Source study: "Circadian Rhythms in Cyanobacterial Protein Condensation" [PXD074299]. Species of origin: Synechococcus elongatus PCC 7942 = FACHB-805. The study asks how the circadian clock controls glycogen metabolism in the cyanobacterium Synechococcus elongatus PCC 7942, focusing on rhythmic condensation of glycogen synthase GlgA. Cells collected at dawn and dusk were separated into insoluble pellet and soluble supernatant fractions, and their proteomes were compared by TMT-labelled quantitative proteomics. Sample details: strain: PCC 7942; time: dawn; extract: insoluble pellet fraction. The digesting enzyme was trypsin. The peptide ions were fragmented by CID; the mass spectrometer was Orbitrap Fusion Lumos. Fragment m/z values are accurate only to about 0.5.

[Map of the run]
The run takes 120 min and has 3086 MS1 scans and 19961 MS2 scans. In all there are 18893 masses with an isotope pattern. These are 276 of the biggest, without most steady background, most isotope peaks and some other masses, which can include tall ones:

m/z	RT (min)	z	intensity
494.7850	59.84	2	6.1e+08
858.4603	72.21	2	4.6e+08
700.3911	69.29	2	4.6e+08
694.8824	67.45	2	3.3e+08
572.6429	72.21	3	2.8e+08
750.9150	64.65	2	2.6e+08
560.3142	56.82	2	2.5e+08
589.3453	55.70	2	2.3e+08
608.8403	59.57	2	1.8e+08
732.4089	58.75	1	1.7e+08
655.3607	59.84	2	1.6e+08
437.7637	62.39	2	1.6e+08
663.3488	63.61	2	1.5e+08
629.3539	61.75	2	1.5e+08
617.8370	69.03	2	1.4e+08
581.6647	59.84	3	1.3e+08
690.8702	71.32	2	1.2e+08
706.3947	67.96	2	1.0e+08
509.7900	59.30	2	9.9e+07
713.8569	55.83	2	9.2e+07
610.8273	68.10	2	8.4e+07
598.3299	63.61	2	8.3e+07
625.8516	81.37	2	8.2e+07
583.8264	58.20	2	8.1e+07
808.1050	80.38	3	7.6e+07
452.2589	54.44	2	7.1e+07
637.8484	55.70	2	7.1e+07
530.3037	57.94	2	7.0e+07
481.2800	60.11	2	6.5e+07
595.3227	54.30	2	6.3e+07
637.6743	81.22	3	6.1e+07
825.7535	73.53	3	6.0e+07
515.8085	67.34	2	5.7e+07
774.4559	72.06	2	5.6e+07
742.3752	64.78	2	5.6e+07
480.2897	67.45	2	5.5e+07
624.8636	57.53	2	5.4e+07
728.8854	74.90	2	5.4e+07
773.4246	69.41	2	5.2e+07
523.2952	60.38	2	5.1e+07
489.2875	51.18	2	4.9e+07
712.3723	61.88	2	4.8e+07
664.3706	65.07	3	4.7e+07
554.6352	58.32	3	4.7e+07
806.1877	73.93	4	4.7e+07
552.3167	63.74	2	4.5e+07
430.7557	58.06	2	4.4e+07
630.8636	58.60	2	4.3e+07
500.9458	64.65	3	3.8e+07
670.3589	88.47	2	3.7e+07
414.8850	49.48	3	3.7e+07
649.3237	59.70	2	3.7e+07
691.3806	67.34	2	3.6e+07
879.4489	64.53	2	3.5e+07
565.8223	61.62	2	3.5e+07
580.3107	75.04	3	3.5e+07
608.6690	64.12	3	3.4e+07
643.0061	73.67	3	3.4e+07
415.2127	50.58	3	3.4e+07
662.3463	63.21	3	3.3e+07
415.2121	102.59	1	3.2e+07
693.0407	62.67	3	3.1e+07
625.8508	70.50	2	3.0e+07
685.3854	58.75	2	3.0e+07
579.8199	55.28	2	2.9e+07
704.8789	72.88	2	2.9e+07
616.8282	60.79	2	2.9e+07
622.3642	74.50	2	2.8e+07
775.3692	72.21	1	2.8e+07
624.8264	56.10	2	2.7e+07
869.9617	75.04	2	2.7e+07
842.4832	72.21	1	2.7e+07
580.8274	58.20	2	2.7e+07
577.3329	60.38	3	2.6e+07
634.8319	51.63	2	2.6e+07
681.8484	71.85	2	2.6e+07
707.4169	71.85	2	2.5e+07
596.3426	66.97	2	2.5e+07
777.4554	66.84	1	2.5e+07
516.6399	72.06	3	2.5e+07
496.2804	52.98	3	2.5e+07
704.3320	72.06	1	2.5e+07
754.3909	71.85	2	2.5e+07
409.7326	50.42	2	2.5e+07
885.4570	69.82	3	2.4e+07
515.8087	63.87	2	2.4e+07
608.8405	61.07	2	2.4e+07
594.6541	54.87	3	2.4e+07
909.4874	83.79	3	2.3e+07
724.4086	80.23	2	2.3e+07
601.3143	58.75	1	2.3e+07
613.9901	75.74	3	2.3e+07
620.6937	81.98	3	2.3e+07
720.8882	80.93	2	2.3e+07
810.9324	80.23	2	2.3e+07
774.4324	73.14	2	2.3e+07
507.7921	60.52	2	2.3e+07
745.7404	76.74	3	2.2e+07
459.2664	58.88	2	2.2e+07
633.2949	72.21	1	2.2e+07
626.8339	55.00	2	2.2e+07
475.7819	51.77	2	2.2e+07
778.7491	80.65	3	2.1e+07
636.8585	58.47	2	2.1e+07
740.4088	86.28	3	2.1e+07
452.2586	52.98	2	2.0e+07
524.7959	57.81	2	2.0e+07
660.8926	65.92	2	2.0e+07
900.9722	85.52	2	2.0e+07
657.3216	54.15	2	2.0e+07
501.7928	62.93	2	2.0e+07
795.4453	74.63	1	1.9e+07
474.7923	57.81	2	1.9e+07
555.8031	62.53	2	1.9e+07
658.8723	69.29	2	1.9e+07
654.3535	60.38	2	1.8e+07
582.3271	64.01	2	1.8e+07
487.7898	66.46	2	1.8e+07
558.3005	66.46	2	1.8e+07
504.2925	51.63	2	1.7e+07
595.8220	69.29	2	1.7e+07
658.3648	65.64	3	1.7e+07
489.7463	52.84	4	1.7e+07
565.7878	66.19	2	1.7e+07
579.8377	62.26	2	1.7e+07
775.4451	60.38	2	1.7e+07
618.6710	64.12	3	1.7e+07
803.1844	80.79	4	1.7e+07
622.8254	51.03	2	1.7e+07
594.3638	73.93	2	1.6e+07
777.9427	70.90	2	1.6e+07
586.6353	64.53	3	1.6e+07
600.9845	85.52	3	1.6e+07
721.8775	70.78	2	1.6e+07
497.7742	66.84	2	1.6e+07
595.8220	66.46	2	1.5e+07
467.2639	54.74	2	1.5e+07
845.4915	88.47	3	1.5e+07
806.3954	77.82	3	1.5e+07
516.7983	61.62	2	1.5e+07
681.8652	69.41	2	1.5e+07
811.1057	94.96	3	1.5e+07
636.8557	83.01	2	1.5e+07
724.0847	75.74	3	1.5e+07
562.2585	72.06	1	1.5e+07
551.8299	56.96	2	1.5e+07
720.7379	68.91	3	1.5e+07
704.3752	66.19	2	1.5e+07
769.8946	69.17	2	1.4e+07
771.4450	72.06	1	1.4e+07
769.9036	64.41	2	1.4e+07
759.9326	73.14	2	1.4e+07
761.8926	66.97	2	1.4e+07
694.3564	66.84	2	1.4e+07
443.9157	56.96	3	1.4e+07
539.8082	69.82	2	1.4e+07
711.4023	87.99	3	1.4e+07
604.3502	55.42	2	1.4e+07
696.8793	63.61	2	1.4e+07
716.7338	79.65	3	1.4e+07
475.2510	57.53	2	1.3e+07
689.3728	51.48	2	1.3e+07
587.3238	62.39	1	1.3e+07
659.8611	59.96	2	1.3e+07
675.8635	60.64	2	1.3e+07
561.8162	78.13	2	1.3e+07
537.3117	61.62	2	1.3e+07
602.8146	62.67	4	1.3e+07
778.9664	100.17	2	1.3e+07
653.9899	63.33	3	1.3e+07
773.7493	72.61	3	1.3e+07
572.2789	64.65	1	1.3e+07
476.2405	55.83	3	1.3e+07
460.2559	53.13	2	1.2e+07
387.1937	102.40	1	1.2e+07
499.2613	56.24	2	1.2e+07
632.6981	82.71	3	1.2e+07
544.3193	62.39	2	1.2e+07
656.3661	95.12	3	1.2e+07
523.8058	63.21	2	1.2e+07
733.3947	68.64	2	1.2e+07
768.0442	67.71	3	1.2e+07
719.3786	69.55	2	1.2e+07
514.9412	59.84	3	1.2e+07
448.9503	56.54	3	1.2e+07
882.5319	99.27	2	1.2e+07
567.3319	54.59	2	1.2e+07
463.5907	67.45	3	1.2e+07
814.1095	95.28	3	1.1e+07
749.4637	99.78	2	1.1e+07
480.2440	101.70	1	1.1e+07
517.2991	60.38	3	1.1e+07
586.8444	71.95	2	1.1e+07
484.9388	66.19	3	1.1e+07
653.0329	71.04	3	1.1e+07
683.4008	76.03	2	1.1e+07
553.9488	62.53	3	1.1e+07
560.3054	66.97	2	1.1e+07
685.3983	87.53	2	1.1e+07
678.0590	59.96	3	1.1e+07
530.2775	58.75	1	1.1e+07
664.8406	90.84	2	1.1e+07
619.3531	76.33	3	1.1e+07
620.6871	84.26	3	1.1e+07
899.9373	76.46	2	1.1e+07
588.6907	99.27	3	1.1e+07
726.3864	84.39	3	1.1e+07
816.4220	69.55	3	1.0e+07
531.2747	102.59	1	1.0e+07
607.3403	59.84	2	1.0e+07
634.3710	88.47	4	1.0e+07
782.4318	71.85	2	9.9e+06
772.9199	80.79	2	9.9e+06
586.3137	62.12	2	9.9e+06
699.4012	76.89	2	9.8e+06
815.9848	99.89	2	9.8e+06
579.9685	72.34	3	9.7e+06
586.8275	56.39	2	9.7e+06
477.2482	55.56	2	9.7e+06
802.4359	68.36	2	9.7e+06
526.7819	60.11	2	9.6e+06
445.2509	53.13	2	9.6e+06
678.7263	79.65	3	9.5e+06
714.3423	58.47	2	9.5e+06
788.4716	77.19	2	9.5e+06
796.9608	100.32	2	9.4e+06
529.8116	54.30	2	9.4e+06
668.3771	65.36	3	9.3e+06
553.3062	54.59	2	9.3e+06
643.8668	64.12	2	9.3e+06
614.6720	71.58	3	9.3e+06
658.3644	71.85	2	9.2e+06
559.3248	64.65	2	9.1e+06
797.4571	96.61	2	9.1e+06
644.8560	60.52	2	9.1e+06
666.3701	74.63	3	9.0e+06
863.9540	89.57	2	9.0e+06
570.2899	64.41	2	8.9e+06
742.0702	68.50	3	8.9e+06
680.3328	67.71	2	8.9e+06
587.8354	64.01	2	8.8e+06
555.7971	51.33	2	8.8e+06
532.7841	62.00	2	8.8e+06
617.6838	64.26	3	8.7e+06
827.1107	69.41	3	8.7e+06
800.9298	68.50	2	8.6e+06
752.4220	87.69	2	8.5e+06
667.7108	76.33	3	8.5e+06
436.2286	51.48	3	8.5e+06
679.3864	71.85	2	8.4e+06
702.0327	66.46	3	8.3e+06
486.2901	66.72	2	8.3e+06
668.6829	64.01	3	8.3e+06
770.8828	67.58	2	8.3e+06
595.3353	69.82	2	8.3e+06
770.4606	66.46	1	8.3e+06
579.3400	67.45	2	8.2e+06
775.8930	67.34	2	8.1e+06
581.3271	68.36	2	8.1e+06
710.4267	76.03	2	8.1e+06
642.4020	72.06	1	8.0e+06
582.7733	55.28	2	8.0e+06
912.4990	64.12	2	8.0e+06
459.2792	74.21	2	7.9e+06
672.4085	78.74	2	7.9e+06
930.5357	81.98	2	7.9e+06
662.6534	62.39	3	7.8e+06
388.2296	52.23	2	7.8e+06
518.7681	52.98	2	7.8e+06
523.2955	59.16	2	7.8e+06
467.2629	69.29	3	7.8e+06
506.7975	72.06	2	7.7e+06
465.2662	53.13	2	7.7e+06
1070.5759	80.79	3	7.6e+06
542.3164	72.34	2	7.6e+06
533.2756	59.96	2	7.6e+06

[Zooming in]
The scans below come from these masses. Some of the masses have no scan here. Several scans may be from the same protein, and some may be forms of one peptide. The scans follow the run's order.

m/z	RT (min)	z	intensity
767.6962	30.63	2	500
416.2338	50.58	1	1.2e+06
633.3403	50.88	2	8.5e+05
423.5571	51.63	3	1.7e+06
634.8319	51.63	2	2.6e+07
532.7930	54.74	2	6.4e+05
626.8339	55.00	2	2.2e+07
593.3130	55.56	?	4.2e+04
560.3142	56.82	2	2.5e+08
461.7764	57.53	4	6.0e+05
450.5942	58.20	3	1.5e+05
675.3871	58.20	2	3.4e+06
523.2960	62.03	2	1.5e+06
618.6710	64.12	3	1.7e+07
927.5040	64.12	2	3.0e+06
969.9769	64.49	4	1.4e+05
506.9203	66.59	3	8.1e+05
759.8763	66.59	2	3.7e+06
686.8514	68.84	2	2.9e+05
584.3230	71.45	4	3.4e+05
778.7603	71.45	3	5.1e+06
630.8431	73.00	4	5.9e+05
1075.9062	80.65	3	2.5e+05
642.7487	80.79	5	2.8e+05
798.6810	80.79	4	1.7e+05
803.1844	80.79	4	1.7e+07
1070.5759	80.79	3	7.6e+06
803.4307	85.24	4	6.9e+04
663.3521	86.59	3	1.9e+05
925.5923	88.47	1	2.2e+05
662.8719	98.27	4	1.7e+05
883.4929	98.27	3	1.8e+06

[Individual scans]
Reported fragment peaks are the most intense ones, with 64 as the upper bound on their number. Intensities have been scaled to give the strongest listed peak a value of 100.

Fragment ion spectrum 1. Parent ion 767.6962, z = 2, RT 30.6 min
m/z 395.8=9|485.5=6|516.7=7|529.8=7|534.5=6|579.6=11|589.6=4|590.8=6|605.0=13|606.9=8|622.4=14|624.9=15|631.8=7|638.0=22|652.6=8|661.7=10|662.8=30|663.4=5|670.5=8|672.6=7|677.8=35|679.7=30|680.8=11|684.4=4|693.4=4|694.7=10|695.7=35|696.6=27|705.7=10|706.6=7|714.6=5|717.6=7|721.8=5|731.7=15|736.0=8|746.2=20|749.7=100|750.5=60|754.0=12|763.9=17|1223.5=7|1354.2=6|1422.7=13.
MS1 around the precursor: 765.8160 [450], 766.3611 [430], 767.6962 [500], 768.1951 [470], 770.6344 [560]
Peak annotations: nothing assigned
Rank 1: unidentified

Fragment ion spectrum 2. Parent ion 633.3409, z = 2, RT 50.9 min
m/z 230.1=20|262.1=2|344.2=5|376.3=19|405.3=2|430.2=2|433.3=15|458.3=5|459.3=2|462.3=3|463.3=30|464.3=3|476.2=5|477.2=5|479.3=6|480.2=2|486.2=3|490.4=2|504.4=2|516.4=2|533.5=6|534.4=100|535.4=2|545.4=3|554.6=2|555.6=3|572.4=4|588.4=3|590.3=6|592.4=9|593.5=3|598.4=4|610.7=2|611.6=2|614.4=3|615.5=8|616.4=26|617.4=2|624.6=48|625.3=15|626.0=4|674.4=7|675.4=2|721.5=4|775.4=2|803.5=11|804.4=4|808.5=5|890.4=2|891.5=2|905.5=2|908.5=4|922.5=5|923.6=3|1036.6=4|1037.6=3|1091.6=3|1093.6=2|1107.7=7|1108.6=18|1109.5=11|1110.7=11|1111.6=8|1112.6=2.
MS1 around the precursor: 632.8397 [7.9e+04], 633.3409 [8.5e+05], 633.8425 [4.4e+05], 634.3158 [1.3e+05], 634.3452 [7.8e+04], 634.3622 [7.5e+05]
Peak annotations: y1 +K[TMT6plex] 376.3; y2 +S 463.3; y3 +E 592.4; y4 +E 721.5; y5 +S 808.5; y6 +N 922.5; b1 +[TMT6plex]-N 344.2; b2 +N 458.3; b3 +S 545.4; b4 +E 674.4; b5 +E 803.5; b6 +S 890.4; y6-NH3 905.5; precursor-H2O^2 624.6; b2+i 459.3; y2+i 464.3; y3+i 593.5; b4+i 675.4; b5+i 804.4; y6+i 923.6
Rank 1: [TMT6plex]-NNSEESK[TMT6plex]
Match confidence: high, 99%
Also possible: none close
Source protein: Glycosyltransferase 2-like domain-containing protein (Synpcc7942_0053, Q31S84)

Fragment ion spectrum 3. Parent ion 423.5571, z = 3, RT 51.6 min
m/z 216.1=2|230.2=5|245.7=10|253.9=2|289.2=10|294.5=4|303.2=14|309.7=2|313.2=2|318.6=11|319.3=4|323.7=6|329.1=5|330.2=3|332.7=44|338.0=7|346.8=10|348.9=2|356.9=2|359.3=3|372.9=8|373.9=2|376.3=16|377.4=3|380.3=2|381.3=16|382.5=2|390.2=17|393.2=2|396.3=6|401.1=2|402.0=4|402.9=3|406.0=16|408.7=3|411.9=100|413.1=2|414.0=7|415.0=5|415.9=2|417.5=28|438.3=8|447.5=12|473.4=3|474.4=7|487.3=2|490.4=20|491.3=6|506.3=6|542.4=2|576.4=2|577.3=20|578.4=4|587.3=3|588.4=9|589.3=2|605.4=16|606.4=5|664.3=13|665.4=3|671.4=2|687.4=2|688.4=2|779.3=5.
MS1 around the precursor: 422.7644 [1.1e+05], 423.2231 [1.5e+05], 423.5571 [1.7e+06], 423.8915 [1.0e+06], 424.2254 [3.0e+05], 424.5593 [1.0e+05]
Peak annotations: y1 +K[TMT6plex] 376.3; y2 +N 490.4; y2^2 245.7; y3 +D 605.4; y3^2 303.2; y4^2 +S 346.8; b2 +[TMT6plex]-EM[Oxidation] 506.3; b3 +A 577.3; b3^2 289.2; b4 +S 664.3; b4^2 332.7; b5 +D 779.3; b5^2 390.2; b6^2 +N 447.5; y3-H2O 587.3; y3-NH3 588.4; b5-H2O^2 381.3; b6-H2O^2 438.3; y1+i 377.4; y2+i 491.3; b3+i 578.4; y3-NH3+i 589.3; y3+i 606.4; b4+i 665.4
Rank 1: [TMT6plex]-EM[Oxidation]ASDNK[TMT6plex]
Match confidence: high, 99%
Also possible: none close
Source protein: Chaperone protein dnaK2 (dnaK2, P50021)

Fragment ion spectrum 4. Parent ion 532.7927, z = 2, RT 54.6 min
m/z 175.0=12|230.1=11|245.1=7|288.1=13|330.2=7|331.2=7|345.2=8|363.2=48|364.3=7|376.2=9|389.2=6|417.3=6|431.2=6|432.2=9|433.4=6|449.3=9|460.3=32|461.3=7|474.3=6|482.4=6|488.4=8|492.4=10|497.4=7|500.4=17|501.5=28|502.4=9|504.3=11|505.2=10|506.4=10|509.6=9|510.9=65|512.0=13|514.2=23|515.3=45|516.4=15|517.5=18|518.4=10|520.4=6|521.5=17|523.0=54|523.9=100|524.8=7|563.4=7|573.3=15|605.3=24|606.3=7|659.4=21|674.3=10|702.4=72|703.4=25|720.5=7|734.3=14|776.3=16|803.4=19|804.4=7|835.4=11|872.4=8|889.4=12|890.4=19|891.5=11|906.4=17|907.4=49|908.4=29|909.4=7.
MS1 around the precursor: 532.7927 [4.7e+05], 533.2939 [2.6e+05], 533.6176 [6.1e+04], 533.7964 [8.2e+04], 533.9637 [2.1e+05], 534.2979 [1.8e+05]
Peak annotations: y1 +R 175.0; y3 +TS 363.2; y5 +LE 605.3; y6 +E 734.3; b1 +[TMT6plex]-T 331.2; b2 +E 460.3; b3 +L 573.3; b4 +E 702.4; b5 +T 803.4; b6 +S 890.4; y2-NH3 245.1; y3-H2O 345.2; y4-H2O 474.3; b6-H2O 872.4; a2 432.2; a4 674.3; precursor-H2O^2 523.9; y3+i 364.3; b2+i 461.3; y5+i 606.3; b4+i 703.4; b5+i 804.4; b6+i 891.5
Rank 1: [TMT6plex]-TELETSR
Match confidence: high, 99%
Also possible: none close
Source protein: Uncharacterized protein (Synpcc7942_2336, Q31KQ3)

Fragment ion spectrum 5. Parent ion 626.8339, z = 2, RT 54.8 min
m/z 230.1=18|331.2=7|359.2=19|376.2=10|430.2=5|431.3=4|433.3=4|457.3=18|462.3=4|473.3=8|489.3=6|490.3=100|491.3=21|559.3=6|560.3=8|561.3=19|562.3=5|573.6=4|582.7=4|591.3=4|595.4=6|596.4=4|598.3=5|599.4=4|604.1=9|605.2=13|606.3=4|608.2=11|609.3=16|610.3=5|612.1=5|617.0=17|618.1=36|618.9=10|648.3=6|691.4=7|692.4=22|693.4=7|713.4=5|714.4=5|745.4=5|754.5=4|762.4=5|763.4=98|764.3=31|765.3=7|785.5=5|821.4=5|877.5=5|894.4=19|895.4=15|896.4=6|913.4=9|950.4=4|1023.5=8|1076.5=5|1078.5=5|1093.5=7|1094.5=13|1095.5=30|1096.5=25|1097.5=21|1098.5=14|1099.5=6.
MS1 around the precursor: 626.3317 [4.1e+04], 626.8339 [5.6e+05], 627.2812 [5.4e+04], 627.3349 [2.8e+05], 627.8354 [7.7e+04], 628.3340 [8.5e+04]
Relative to scan 3, the neutral mass is about 16.00 Da lighter. Recurring here: that scan's y1, y2 and y3. Moved by the same mass: that scan's b3 to 561.3, b4 to 648.3.
Peak annotations: y1 +K[TMT6plex] 376.2; y2 +N 490.3; y3 +D 605.2; y4 +S 692.4; y6 +MA 894.4; b1 +[TMT6plex]-E 359.2; b3 +MA 561.3; b4 +S 648.3; y2-NH3 473.3; a1 331.2; a2 462.3; y5 or b5 763.4; precursor-H2O^2 618.1; y2+i 491.3; b3+i 562.3; y3+i 606.3; y4+i 693.4
Rank 1: [TMT6plex]-EMASDNK[TMT6plex]
Match confidence: high, 99%
Also possible: none close
Source protein: Chaperone protein dnaK2 (dnaK2, P50021)

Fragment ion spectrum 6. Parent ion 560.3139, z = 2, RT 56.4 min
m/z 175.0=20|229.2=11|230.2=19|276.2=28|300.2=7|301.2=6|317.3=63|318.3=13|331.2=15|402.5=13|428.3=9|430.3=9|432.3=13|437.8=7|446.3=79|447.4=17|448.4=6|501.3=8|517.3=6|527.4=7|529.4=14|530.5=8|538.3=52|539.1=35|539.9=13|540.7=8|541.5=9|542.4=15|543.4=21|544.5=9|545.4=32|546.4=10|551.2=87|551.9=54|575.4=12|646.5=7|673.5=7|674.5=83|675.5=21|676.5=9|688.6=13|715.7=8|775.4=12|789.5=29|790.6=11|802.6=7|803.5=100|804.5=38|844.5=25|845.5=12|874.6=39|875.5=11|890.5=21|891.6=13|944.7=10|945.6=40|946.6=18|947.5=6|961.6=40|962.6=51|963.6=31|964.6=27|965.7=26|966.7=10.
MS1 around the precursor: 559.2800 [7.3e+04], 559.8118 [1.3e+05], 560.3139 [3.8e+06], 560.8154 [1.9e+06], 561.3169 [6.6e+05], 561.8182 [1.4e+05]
Peak annotations: y3 +AAR 317.3; y4 +E 446.3; y5 +E 575.4; y6 +I 688.6; y7 +T 789.5; b1 +[TMT6plex]-T 331.2; b2 +T 432.3; b3 +I 545.4; b4 +E 674.5; b5 +E 803.5; b6 +A 874.6; b7 +A 945.6; y2-NH3 229.2; y3-NH3 300.2; y4-H2O 428.3; b3-H2O 527.4; a4 646.5; precursor-H2O^2 551.2; y4+i 447.4; b3+i 546.4; b4+i 675.5; y7+i 790.6; b5+i 804.5; b6+i 875.5; b7+i 946.6
Rank 1: [TMT6plex]-TTIEEAAR
Match confidence: high, 99%
Also possible: none close
Source protein: Lipid-A-disaccharide synthase (Synpcc7942_0932, Q31PQ7)

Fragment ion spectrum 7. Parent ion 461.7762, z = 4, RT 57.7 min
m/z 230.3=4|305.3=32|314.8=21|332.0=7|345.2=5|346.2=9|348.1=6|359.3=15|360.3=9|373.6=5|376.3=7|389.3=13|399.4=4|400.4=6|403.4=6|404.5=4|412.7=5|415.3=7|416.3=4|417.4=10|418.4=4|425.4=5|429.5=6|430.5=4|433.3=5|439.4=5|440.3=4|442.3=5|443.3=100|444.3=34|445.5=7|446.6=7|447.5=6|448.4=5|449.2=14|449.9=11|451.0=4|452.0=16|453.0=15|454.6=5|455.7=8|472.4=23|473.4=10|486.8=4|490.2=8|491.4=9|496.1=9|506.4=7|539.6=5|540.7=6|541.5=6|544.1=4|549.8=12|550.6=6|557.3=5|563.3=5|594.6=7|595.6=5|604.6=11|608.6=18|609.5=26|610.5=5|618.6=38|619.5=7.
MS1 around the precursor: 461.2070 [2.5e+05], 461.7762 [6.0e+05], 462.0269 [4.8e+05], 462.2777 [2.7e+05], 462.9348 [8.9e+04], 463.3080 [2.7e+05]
Peak annotations: y3 +IAR 359.3; y4 +I 472.4; y5 +H 609.5; y5^2 305.3; y7^2 +SH 417.4; b9^2 549.8; b10^2 +H 618.6; y4+i 473.4; y5+i 610.5
Rank 1: [TMT6plex]-RVAGGEVLSHHIIAR
Match confidence: high, 99%
Also possible: none close
Source protein: Carboxysome shell protein CcmK2 (ccmK2, Q03511)

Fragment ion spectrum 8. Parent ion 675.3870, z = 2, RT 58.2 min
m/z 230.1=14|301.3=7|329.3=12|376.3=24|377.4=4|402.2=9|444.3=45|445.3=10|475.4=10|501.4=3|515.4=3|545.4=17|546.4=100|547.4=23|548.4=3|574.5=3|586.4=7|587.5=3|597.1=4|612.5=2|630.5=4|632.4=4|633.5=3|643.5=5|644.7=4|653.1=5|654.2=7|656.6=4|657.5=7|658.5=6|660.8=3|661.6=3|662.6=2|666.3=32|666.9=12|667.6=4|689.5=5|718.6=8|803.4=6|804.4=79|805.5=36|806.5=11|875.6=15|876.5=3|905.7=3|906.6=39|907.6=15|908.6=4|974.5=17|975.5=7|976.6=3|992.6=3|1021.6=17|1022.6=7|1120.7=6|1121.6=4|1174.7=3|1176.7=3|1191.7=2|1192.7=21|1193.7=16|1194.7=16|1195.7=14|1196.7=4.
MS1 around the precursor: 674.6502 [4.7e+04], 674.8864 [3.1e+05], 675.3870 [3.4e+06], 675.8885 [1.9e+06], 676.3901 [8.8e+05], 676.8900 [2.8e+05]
Peak annotations: y1 +K[TMT6plex] 376.3; y2 +V 475.4; y3 +A 546.4; y5 +GN[Deamidated] 718.6; y6 +S 805.5; y7 +T 906.6; y8 +D 1021.6; b1 +[TMT6plex]-V 329.3; b2 +D 444.3; b3 +T 545.4; b4 +S 632.4; b5 +G 689.5; b6 +N[Deamidated] 804.4; b7 +A 875.6; b8 +V 974.5; y4-H2O 643.5; a1 301.3; precursor-H2O^2 666.3; y1+i 377.4; b2+i 445.3; y3+i 547.4; y6+i 806.5; b7+i 876.5; y7+i 907.6; b8+i 975.5; y8+i 1022.6
Rank 1: [TMT6plex]-VDTSGN[Deamidated]AVK[TMT6plex]
Match confidence: high, 98%
Also possible: none close
Source protein: Chaperone protein dnaK2 (dnaK2, P50021)

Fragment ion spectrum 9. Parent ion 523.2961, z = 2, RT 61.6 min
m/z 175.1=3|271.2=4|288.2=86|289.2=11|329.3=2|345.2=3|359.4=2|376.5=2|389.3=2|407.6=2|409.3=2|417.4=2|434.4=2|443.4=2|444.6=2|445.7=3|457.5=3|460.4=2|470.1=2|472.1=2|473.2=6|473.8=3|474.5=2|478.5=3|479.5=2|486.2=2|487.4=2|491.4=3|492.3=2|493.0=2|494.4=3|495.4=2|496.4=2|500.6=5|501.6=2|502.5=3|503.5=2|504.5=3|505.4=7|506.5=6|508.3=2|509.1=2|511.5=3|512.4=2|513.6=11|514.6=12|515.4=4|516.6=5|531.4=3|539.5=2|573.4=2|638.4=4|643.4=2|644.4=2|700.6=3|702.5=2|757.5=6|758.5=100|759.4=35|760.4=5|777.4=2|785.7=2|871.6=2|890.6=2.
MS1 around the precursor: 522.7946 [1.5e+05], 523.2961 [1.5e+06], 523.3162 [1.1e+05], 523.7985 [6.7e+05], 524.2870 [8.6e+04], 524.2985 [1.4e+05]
Peak annotations: y1 +R 175.1; y2 +L 288.2; y5 +GID 573.4; b2 +[TMT6plex]-NE 473.2; b5 +GID 758.5; b6 +L 871.6; y2-NH3 271.2; precursor-H2O^2 514.6; b5+i 759.4
Rank 1: [TMT6plex]-NEGIDLR
Match confidence: high, 99%
Also possible: none close
Source protein: Chaperone protein dnaK2 (dnaK2, P50021)

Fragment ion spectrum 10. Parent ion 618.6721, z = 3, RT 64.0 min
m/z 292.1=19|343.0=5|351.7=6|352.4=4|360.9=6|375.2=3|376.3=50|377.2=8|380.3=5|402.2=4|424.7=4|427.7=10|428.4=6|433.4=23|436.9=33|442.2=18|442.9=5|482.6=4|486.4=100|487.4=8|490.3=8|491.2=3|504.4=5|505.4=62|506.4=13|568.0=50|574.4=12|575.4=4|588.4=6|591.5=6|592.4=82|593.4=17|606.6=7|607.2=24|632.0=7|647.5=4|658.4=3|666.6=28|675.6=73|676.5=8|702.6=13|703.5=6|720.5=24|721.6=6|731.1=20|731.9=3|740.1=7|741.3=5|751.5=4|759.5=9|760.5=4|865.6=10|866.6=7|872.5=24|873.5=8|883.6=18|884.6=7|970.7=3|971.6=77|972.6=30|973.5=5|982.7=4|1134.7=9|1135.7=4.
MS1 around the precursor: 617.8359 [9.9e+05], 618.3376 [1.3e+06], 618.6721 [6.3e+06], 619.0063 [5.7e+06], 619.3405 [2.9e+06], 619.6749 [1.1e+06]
Peak annotations: y1 +K[TMT6plex] 376.3; y2 +E 505.4; y3 +S 592.4; y4 +Q 720.5; y4^2 360.9; y5 +Y 883.6; y5^2 442.2; y6 +V 982.7; b4 658.4; b5 +T 759.5; b6 +L 872.5; b6^2 436.9; b7 +V 971.6; b7^2 486.4; b8 +Y 1134.7; b8^2 568.0; b9^2 +Q 632.0; b10^2 +S 675.6; b11^2 +E 740.1; y3-H2O 574.4; y5-H2O 865.6; b6-H2O^2 427.7; b10-H2O^2 666.6; b11-H2O^2 731.1; y1+i 377.2; y2+i 506.4; y3+i 593.4; y4+i 721.6; b5+i 760.5; b6+i 873.5; y5+i 884.6; b7+i 972.6; b8+i 1135.7
Rank 1: [TMT6plex]-NQADTLVYQSEK[TMT6plex]
Match confidence: high, 99%
Also possible: none close
Source protein: Chaperone protein dnaK2 (dnaK2, P50021)

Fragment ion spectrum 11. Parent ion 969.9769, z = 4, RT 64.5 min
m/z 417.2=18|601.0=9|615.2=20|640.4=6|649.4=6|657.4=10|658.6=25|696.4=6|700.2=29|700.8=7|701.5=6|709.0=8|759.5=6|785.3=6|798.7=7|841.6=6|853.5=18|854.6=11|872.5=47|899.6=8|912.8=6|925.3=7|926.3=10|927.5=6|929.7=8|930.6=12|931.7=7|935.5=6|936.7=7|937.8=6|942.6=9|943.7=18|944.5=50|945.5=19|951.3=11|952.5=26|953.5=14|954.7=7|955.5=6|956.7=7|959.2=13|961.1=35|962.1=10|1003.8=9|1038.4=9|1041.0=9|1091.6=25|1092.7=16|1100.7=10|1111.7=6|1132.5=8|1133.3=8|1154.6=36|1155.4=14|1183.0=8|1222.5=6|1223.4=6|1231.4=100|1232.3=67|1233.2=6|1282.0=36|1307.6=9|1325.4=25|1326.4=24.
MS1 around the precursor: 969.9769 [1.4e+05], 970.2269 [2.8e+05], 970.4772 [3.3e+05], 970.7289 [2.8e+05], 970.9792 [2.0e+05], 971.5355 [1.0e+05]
Peak annotations: y4 417.2; y8 853.5; y9 +V 952.5; y11 +TT 1154.6; y23^2 1183.0; y24^2 +P 1231.4; y25^2 +T 1282.0; y26^2 +S 1325.4; y27^3 +H 929.7; b5 657.4; b8 +TAD 944.5; b9 +F 1091.6; b11^2 +HS 658.6; b12^2 +T 709.0; y8+i 854.6; b8+i 945.5; y9+i 953.5; b9+i 1092.7; y11+i 1155.4
Rank 1: [TMT6plex]-STPAATADFHSTPTPSPLRPSSSEATTVSAYN[Deamidated]GQGR
Match confidence: fairly high, 85%
Also possible: other, very low, 15%
Source protein: Carboxysome assembly protein CcmM (ccmM, Q03513)

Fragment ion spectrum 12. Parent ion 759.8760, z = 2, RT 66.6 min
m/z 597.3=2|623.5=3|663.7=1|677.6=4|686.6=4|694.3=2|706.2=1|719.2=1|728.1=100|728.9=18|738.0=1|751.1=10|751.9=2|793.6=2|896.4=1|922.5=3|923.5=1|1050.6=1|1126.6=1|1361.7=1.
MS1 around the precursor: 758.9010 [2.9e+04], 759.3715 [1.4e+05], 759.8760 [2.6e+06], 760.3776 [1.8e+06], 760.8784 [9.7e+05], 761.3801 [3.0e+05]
Peak annotations: y4 597.3; b3 +[TMT6plex]-YTE 623.5; b5 +AV 793.6; b6 +E 922.5; b7 +Q 1050.6; b9^2 +FR 677.6; precursor-H2O^2 751.1; b6+i 923.5
Rank 1: [TMT6plex]-YTEAVEQFRM[Oxidation]
Match confidence: fairly high, 90%
Also possible: none close
Source protein: Carboxysome shell protein CcmK2 (ccmK2, Q03511)

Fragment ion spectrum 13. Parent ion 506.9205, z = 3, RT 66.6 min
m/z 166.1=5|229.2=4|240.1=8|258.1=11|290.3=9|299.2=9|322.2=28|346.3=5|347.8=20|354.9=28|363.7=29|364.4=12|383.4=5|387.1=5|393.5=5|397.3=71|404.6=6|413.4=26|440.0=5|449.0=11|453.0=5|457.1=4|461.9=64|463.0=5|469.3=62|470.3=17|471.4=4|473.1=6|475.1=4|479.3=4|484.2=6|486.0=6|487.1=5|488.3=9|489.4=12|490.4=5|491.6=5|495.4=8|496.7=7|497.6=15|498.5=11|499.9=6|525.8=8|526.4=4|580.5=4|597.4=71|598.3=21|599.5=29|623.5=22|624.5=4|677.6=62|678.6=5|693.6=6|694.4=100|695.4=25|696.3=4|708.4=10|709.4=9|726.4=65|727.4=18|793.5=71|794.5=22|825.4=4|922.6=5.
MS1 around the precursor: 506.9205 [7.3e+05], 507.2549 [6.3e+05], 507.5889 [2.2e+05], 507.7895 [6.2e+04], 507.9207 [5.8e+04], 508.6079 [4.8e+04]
The same neutral mass as scan 12, at another charge and at about the same time. The peaks in common include scan 12's b3, b5, b6, b9^2 and y4.
Peak annotations: y1 +M[Oxidation] 166.1; y2 +R 322.2; y3 +F 469.3; y4 +Q 597.4; y4^2 299.2; y5 +E 726.4; y5^2 363.7; y6 +V 825.4; y6^2 413.4; y7^2 +A 449.0; b3 +[TMT6plex]-YTE 623.5; b4 +A 694.4; b4^2 347.8; b5 +V 793.5; b5^2 397.3; b6 +E 922.6; b6^2 461.9; b7^2 +Q 525.8; b8^2 +F 599.5; b9^2 +R 677.6; y5-H2O 708.4; y5-H2O^2 354.9; y3+i 470.3; y4+i 598.3; b3+i 624.5; b4+i 695.4; y5+i 727.4; b5+i 794.5
Rank 1: [TMT6plex]-YTEAVEQFRM[Oxidation]
Match confidence: high, 99%
Also possible: none close
Source protein: Carboxysome shell protein CcmK2 (ccmK2, Q03511)

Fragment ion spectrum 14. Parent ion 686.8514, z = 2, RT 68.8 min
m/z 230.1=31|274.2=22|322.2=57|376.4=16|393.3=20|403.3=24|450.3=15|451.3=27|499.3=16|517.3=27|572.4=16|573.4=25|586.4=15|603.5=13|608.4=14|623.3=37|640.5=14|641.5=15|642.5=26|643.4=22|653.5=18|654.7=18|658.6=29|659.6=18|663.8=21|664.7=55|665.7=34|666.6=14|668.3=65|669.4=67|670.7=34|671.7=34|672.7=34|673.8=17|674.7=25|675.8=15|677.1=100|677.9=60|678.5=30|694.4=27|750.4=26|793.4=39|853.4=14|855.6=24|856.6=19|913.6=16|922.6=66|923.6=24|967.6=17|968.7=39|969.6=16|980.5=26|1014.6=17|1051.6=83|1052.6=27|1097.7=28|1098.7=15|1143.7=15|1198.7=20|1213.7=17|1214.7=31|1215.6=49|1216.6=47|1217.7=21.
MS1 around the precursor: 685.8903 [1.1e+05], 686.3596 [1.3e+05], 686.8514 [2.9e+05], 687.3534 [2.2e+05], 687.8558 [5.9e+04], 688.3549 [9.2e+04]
Relative to scan 12, the neutral mass is about 146.05 Da lighter. The peaks in common include that scan's b3, b5 and b6. Shifted by that mass: scan 12's y4 to 451.3 (y3 here).
Peak annotations: y2 +FR 322.2; y3 +Q[Deamidated] 451.3; y6 +AVE 750.4; y8 +TE 980.5; b1 +[TMT6plex]-Y 393.3; b3 +TE 623.3; b4 +A 694.4; b5 +V 793.4; b6 +E 922.6; b7 +Q[Deamidated] 1051.6; b8 +F 1198.7; b6+i 923.6; b7+i 1052.6
Rank 1: [TMT6plex]-YTEAVEQ[Deamidated]FR
Match confidence: high, 99%
Also possible: none close
Source protein: Carboxysome shell protein CcmK2 (ccmK2, Q03511)

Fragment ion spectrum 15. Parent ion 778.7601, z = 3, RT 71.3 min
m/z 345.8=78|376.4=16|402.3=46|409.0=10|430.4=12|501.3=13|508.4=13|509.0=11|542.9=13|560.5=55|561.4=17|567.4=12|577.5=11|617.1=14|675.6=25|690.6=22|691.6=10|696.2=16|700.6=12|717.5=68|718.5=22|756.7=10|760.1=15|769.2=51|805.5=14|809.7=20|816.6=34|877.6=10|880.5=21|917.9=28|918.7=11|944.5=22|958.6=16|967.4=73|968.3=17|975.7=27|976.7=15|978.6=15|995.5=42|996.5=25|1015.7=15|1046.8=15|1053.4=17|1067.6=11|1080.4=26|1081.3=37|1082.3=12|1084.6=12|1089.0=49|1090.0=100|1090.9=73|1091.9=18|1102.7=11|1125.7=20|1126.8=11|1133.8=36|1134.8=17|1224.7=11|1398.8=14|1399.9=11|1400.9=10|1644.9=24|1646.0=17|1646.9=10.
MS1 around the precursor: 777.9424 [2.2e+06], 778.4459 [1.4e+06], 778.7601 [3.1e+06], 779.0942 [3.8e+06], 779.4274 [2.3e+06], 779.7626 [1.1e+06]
Peak annotations: y4 690.6; y4^2 345.8; y5 +D 805.5; y7 +GL 975.7; y8 +A 1046.8; y9 +S 1133.8; y9^2 567.4; y10^2 +V 617.1; y12^2 +AS 696.2; y13^2 +Q 760.1; y14^2 +V 809.7; y16^2 +SE 917.9; y17^2 +V 967.4; b2 +[TMT6plex]-GD 402.3; b3 +V 501.3; b5 +SE 717.5; b6 +V 816.6; b6^2 409.0; b7 +Q 944.5; b9 +AS 1102.7; b15 1644.9; b9-H2O 1084.6; b9-H2O^2 542.9; b13-H2O 1398.8; b14-H2O^2 756.7; b8 or y18-H2O^2 1015.7; y4+i 691.6; b5+i 718.5; y7+i 976.7; y9+i 1134.8; b13-H2O+i 1399.9; b15+i 1646.0
Rank 1: [TMT6plex]-GDVSEVQASVSAGLDSAK[TMT6plex]R
Match confidence: high, 99%
Also possible: none close
Source protein: Carboxysome shell protein CcmK2 (ccmK2, Q03511)

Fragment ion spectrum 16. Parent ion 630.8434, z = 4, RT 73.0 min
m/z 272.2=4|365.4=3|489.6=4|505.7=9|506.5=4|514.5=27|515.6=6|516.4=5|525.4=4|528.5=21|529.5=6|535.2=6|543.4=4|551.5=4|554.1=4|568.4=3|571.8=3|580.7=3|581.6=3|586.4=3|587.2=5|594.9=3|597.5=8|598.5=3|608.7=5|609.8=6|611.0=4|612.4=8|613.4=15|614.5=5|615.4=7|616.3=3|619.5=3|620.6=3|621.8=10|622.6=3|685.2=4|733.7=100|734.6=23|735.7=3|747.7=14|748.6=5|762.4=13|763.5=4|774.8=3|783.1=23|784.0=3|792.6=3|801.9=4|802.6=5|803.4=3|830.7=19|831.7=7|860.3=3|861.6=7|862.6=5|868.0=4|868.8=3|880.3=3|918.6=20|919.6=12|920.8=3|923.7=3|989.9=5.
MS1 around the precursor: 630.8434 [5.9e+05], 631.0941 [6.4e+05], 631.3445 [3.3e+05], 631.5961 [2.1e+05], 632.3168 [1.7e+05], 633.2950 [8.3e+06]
Peak annotations: y4 543.4; y8^2 514.5; y12^2 733.7; y14^2 +GH 830.7; b5 615.4; b6 +F 762.4; b7 +V 861.6; b8 +G 918.6; b13^2 747.7; b20^3 783.1; b5-H2O 597.5; b4 or b9^2 528.5; b5-H2O+i 598.5; b5+i 616.3; b6+i 763.5; b8+i 919.6
Rank 1: [TMT6plex]-GAAVSFVGHPLIDQLQDRPDR
Match confidence: high, 99%
Also possible: none close
Source protein: Lipid-A-disaccharide synthase (Synpcc7942_0932, Q31PQ7)

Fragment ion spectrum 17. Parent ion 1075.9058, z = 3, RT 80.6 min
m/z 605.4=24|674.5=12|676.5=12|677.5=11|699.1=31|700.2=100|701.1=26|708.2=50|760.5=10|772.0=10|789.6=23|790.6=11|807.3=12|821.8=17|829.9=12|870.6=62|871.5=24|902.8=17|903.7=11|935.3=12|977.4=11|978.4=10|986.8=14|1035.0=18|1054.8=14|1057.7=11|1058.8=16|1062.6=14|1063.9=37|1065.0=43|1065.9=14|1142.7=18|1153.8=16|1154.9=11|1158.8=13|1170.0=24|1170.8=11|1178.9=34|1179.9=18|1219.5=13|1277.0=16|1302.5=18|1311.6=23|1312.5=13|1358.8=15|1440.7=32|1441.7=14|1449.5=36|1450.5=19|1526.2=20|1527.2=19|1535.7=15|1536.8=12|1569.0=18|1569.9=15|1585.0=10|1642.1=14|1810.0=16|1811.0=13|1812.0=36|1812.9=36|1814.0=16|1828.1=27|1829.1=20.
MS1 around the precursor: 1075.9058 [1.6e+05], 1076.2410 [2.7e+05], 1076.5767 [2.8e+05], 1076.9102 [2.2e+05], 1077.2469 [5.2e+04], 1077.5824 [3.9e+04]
Peak annotations: y8 674.5; y13 1158.8; y15 +SL 1358.8; y17 +PE 1585.0; y20 +GSV 1828.1; y25^2 1219.5; y27^2 +AL 1311.6; y29^2 +FE 1449.5; b3 +[TMT6plex]-VFE 605.4; b4 +A 676.5; b5 +L 789.6; b6 +I 902.8; b10^2 700.2; b12^2 +GS 772.0; b13 +V 1642.1; b13^2 821.8; b17^2 1035.0; b22^2 1277.0; b26^2 1440.7; y24-H2O^2 1153.8; b5+i 790.6; b6+i 903.7; y20+i 1829.1
Rank 1: [TMT6plex]-VFEALIQRPDGSVPESLGSQP[Oxidation]VAVASGGGR
Match confidence: very low, 20%
Also possible: [TMT6plex]-VFEALIQRPDGSVP[Oxidation]ESLGSQPVAVASGGGR, very low, 10%; other, medium, 70%
Source protein: Carboxysome assembly protein CcmM (ccmM, Q03513), if the peptide is right

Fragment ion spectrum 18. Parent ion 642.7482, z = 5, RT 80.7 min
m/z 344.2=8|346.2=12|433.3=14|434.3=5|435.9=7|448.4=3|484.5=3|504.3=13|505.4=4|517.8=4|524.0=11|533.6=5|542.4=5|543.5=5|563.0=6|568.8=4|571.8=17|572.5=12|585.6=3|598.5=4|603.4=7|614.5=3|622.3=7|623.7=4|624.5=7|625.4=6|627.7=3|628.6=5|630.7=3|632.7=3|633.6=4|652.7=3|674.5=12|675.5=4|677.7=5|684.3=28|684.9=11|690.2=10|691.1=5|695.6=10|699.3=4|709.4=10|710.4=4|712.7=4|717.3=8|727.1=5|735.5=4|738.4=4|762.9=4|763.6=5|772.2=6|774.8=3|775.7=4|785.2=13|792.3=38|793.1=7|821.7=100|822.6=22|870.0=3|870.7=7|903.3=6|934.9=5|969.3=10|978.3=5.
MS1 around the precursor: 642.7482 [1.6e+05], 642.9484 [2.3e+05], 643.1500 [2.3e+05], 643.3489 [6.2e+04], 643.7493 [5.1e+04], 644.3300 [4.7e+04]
Peak annotations: y4 346.2; y5 +S 433.3; y6 +A 504.3; y7 +V 603.4; y8 +A 674.5; y13^2 571.8; y17^2 785.2; b13^2 821.7; b16-H2O^2 969.3; a2 448.4; y5+i 434.3; y6+i 505.4; y8+i 675.5
Rank 1: [TMT6plex]-VFEALIQRPDGSVPESLGSQPVAVASGGGR
Match confidence: fairly high, 90%
Also possible: none close
Source protein: Carboxysome assembly protein CcmM (ccmM, Q03513)

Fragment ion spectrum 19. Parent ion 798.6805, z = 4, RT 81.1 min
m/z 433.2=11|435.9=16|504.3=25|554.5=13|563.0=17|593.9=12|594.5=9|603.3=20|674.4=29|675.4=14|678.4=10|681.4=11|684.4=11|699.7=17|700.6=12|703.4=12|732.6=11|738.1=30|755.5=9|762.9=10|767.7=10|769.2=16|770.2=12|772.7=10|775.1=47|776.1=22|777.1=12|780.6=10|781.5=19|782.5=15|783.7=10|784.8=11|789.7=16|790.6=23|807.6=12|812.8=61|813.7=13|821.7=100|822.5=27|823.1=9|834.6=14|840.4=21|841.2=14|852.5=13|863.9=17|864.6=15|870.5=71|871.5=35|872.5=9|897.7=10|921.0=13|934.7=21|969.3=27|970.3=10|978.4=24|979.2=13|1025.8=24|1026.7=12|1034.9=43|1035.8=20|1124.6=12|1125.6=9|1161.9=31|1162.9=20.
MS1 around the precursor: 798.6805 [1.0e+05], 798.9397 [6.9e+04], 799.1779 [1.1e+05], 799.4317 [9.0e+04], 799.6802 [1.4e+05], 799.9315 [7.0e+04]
Peak annotations: y5 433.2; y6 +A 504.3; y7 +V 603.3; y8 +A 674.4; y10 +PV 870.5; y18^2 834.6; y20^2 +GS[Dehydrated] 897.7; b8^2 593.9; b12^2 762.9; b13^2 +V 812.8; b16^2 +PES 969.3; b17^2 +L 1025.8; b20^2 +GSQ 1161.9; y13-H2O 1124.6; y8+i 675.4; y10+i 871.5; y13-H2O+i 1125.6
Rank 1: [TMT6plex]-VFEALIQRPDGS[Dehydrated]VPESLGSQPVAVASGGGR
Match confidence: very low, 20%
Also possible: [TMT6plex]-VFEALIQRPD[Dehydrated]GSVPESLGSQPVAVASGGGR, very low, 10%; other, medium, 70%
Source protein: Carboxysome assembly protein CcmM (ccmM, Q03513), if the peptide is right

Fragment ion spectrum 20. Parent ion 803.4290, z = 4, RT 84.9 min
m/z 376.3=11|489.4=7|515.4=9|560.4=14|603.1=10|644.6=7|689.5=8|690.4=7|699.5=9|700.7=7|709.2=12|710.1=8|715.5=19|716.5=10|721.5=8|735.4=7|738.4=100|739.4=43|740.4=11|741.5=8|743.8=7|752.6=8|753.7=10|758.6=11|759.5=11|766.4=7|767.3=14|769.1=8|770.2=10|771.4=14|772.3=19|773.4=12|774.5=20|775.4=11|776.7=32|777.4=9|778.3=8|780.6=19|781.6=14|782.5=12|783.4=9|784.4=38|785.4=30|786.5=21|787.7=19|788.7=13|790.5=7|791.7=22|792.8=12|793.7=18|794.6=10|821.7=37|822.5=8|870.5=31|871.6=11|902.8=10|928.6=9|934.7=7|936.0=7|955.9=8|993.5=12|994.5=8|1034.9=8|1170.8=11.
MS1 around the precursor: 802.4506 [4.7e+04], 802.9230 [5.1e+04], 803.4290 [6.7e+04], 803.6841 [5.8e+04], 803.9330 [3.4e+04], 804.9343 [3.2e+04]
Peak annotations: y10 870.5; b5-H2O 771.4; y10+i 871.6
Rank 1: [TMT6plex]-VFEALIQ[Deamidated]RPDGSVPESLGSQPVAVASGGGR
Match confidence: very low, 15%
Also possible: [TMT6plex]-VFEALIQRPDGSVPESLGSQ[Deamidated]PVAVASGGGR, very low, 15%; other, medium, 70%
Source protein: Carboxysome assembly protein CcmM (ccmM, Q03513), if the peptide is right

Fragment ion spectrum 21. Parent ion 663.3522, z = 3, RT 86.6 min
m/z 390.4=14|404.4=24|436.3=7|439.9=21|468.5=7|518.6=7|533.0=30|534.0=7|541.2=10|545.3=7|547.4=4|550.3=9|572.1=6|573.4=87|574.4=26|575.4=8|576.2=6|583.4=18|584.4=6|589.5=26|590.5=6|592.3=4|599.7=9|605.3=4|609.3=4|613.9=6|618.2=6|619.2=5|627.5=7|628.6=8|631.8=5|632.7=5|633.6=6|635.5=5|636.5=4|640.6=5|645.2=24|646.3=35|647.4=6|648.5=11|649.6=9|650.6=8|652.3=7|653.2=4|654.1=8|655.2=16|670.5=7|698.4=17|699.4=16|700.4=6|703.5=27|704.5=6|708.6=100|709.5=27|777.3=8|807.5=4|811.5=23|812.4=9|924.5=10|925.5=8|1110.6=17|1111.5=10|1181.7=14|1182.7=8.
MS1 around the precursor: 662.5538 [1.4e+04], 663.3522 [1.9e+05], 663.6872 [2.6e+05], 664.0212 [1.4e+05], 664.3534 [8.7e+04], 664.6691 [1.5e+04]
Peak annotations: y4 436.3; y5 +F 583.4; y6 +D 698.4; y7 +L 811.5; y8 +L 924.5; y10 +GE 1110.6; y11 +A 1181.7; y13^2 +PH 708.6; b3 +[TMT6plex]-LTE 573.4; b4 +P 670.5; b5 +H 807.5; b5^2 404.4; b6^2 +A 439.9; b8^2 +GE 533.0; b9^2 +L 589.5; b10^2 +L 646.3; b11^2 +D 703.5; a3 545.3; b3+i 574.4; y5+i 584.4; y7+i 812.4; y10+i 1111.5; y11+i 1182.7
Rank 1: [TMT6plex]-LTEPHAGELLDFFGGR
Match confidence: high, 99%
Also possible: none close
Source protein: CBS (Synpcc7942_0976, Q31PL3)

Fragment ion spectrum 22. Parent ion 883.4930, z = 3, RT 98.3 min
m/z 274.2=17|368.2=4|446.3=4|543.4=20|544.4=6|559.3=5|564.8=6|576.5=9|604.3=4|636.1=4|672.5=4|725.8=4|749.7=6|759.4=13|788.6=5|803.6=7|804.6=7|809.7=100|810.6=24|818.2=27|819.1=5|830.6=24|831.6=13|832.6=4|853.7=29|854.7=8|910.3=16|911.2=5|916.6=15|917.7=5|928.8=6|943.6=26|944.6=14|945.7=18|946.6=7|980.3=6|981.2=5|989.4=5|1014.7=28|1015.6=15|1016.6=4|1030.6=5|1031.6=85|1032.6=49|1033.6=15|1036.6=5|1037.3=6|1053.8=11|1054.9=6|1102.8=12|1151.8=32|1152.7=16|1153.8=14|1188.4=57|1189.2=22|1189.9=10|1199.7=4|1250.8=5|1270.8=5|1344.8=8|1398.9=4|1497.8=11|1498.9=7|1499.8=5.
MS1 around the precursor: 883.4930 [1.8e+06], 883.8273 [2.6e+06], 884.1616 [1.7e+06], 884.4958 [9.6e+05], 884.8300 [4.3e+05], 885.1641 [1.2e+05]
Peak annotations: y2 +VR 274.2; y4 +GD 446.3; y5 +I 559.3; y6 +I 672.5; y7 +S 759.4; y8 +A 830.6; y9 +I 943.6; y10 +A 1014.7; y11 +H 1151.8; y11^2 576.5; y12 +V 1250.8; y16^2 809.7; y20^2 1053.8; b3 +[TMT6plex]-LAE 543.4; b5 +PY 803.6; b6 +I 916.6; b7 +D 1031.6; b9 +PA 1199.7; b10 +A 1270.8; b11 +Q 1398.9; b12 +V 1497.8; b12^2 749.7; b13^2 +H 818.2; b14^2 +A 853.7; b15^2 +I 910.3; b16^2 +A 945.7; b21^2 1188.4; b3+i 544.4; y8+i 831.6; b6+i 917.7; y9+i 944.6; y10+i 1015.6; b7+i 1032.6; y11+i 1152.7; b12+i 1498.9
Rank 1: [TMT6plex]-LAEPYIDPAAQVHAIASIIGDVR
Match confidence: high, 99%
Also possible: none close
Source protein: Carboxysome assembly protein CcmM (ccmM, Q03513)

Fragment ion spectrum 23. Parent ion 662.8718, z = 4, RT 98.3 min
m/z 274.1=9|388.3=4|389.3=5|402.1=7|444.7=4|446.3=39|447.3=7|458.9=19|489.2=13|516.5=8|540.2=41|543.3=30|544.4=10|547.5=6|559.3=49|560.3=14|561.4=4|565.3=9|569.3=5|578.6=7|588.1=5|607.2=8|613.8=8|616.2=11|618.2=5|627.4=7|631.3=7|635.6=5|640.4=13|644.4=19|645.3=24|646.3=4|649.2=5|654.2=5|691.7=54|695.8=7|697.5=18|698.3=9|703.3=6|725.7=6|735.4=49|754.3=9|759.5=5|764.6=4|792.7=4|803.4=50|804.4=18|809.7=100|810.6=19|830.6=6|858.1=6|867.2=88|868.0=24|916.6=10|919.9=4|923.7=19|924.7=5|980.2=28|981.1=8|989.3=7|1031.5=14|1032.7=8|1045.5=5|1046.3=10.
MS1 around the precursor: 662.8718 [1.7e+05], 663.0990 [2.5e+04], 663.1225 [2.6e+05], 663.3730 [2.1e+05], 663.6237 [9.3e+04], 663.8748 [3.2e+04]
The same neutral mass as scan 22, at another charge and at about the same time. Recurring here: that scan's b6, b7, y2, y4, y5, y7, y8 and y16^2.
Peak annotations: y2 +VR 274.1; y3 +D 389.3; y4 +G 446.3; y5 +I 559.3; y7 +SI 759.5; y8 +A 830.6; y16^2 809.7; y16^3 540.2; y17^2 +D 867.2; y18^2 +I 923.7; y18^3 616.2; b3 +[TMT6plex]-LAE 543.3; b4 +P 640.4; b5 +Y 803.4; b6 +I 916.6; b6^2 458.9; b7 +D 1031.5; b17^2 989.3; b18^2 +I 1045.5; b17-H2O^2 980.2; y4+i 447.3; b3+i 544.4; y5+i 560.3; b5+i 804.4; b7+i 1032.7
Rank 1: [TMT6plex]-LAEPYIDPAAQVHAIASIIGDVR
Match confidence: high, 99%
Also possible: none close
Source protein: Carboxysome assembly protein CcmM (ccmM, Q03513)

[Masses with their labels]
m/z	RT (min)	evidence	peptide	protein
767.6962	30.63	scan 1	unknown	-
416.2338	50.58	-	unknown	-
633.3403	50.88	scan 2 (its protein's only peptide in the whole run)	[TMT6plex]-NNSEESK[TMT6plex]	Glycosyltransferase 2-like domain-containing protein (Q31S84) (rests on one peptide)
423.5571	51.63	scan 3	[TMT6plex]-EM[Oxidation]ASDNK[TMT6plex]	dnaK2
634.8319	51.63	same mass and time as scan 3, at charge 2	[TMT6plex]-EM[Oxidation]ASDNK[TMT6plex]	dnaK2
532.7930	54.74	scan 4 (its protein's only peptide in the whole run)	[TMT6plex]-TELETSR	Uncharacterized protein (Q31KQ3) (rests on one peptide)
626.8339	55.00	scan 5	[TMT6plex]-EMASDNK[TMT6plex]	dnaK2
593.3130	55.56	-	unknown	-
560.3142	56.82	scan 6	[TMT6plex]-TTIEEAAR	Lipid-A-disaccharide synthase (Q31PQ7)
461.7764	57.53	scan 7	[TMT6plex]-RVAGGEVLSHHIIAR	ccmK2
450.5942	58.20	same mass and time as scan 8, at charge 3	[TMT6plex]-VDTSGN[Deamidated]AVK[TMT6plex]	dnaK2
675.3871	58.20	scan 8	[TMT6plex]-VDTSGN[Deamidated]AVK[TMT6plex]	dnaK2
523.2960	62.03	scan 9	[TMT6plex]-NEGIDLR	dnaK2
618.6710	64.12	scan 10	[TMT6plex]-NQADTLVYQSEK[TMT6plex]	dnaK2
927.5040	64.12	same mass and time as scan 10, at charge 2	[TMT6plex]-NQADTLVYQSEK[TMT6plex]	dnaK2
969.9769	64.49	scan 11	[TMT6plex]-STPAATADFHSTPTPSPLRPSSSEATTVSAYN[Deamidated]GQGR	ccmM
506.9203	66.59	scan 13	[TMT6plex]-YTEAVEQFRM[Oxidation]	ccmK2
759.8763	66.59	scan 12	[TMT6plex]-YTEAVEQFRM[Oxidation]	ccmK2
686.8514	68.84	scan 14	[TMT6plex]-YTEAVEQ[Deamidated]FR	ccmK2
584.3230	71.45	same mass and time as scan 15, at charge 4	[TMT6plex]-GDVSEVQASVSAGLDSAK[TMT6plex]R	ccmK2
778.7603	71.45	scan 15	[TMT6plex]-GDVSEVQASVSAGLDSAK[TMT6plex]R	ccmK2
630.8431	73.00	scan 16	[TMT6plex]-GAAVSFVGHPLIDQLQDRPDR	Lipid-A-disaccharide synthase (Q31PQ7)
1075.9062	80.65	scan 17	[TMT6plex]-VFEALIQRPDGSVPESLGSQP[Oxidation]VAVASGGGR (only a guess)	ccmM, if the peptide is right
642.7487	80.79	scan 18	[TMT6plex]-VFEALIQRPDGSVPESLGSQPVAVASGGGR	ccmM
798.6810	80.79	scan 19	[TMT6plex]-VFEALIQRPDGS[Dehydrated]VPESLGSQPVAVASGGGR (only a guess)	ccmM, if the peptide is right
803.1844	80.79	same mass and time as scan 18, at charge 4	[TMT6plex]-VFEALIQRPDGSVPESLGSQPVAVASGGGR	ccmM
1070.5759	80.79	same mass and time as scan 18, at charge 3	[TMT6plex]-VFEALIQRPDGSVPESLGSQPVAVASGGGR	ccmM
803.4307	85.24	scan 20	[TMT6plex]-VFEALIQ[Deamidated]RPDGSVPESLGSQPVAVASGGGR (only a guess)	ccmM, if the peptide is right
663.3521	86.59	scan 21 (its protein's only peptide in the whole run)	[TMT6plex]-LTEPHAGELLDFFGGR	CBS (Q31PL3) (rests on one peptide)
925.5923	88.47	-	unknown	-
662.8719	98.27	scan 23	[TMT6plex]-LAEPYIDPAAQVHAIASIIGDVR	ccmM
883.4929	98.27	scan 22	[TMT6plex]-LAEPYIDPAAQVHAIASIIGDVR	ccmM

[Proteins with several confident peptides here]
- Scans 3, 5, 8, 9 and 10: 4 peptides of Chaperone protein dnaK2 (dnaK2, P50021). These scans cover residues 91-99, 241-247, 440-446 and 531-542 of its 634 residues.
- Scans 6 and 16: 2 peptides of Lipid-A-disaccharide synthase (Synpcc7942_0932, Q31PQ7). These scans cover residues 163-183 and 244-251 of its 399 residues.
- Scans 7, 12, 13, 14 and 15: 4 peptides of Carboxysome shell protein CcmK2 (ccmK2, Q03511). These scans cover residues 48-80 and 93-102 of its 102 residues.
- Scans 11, 18, 22 and 23: 3 peptides of Carboxysome assembly protein CcmM (ccmM, Q03513). These scans cover residues 15-37, 189-224 and 301-330 of its 539 residues. Scans 17, 19 and 20 may belong here too.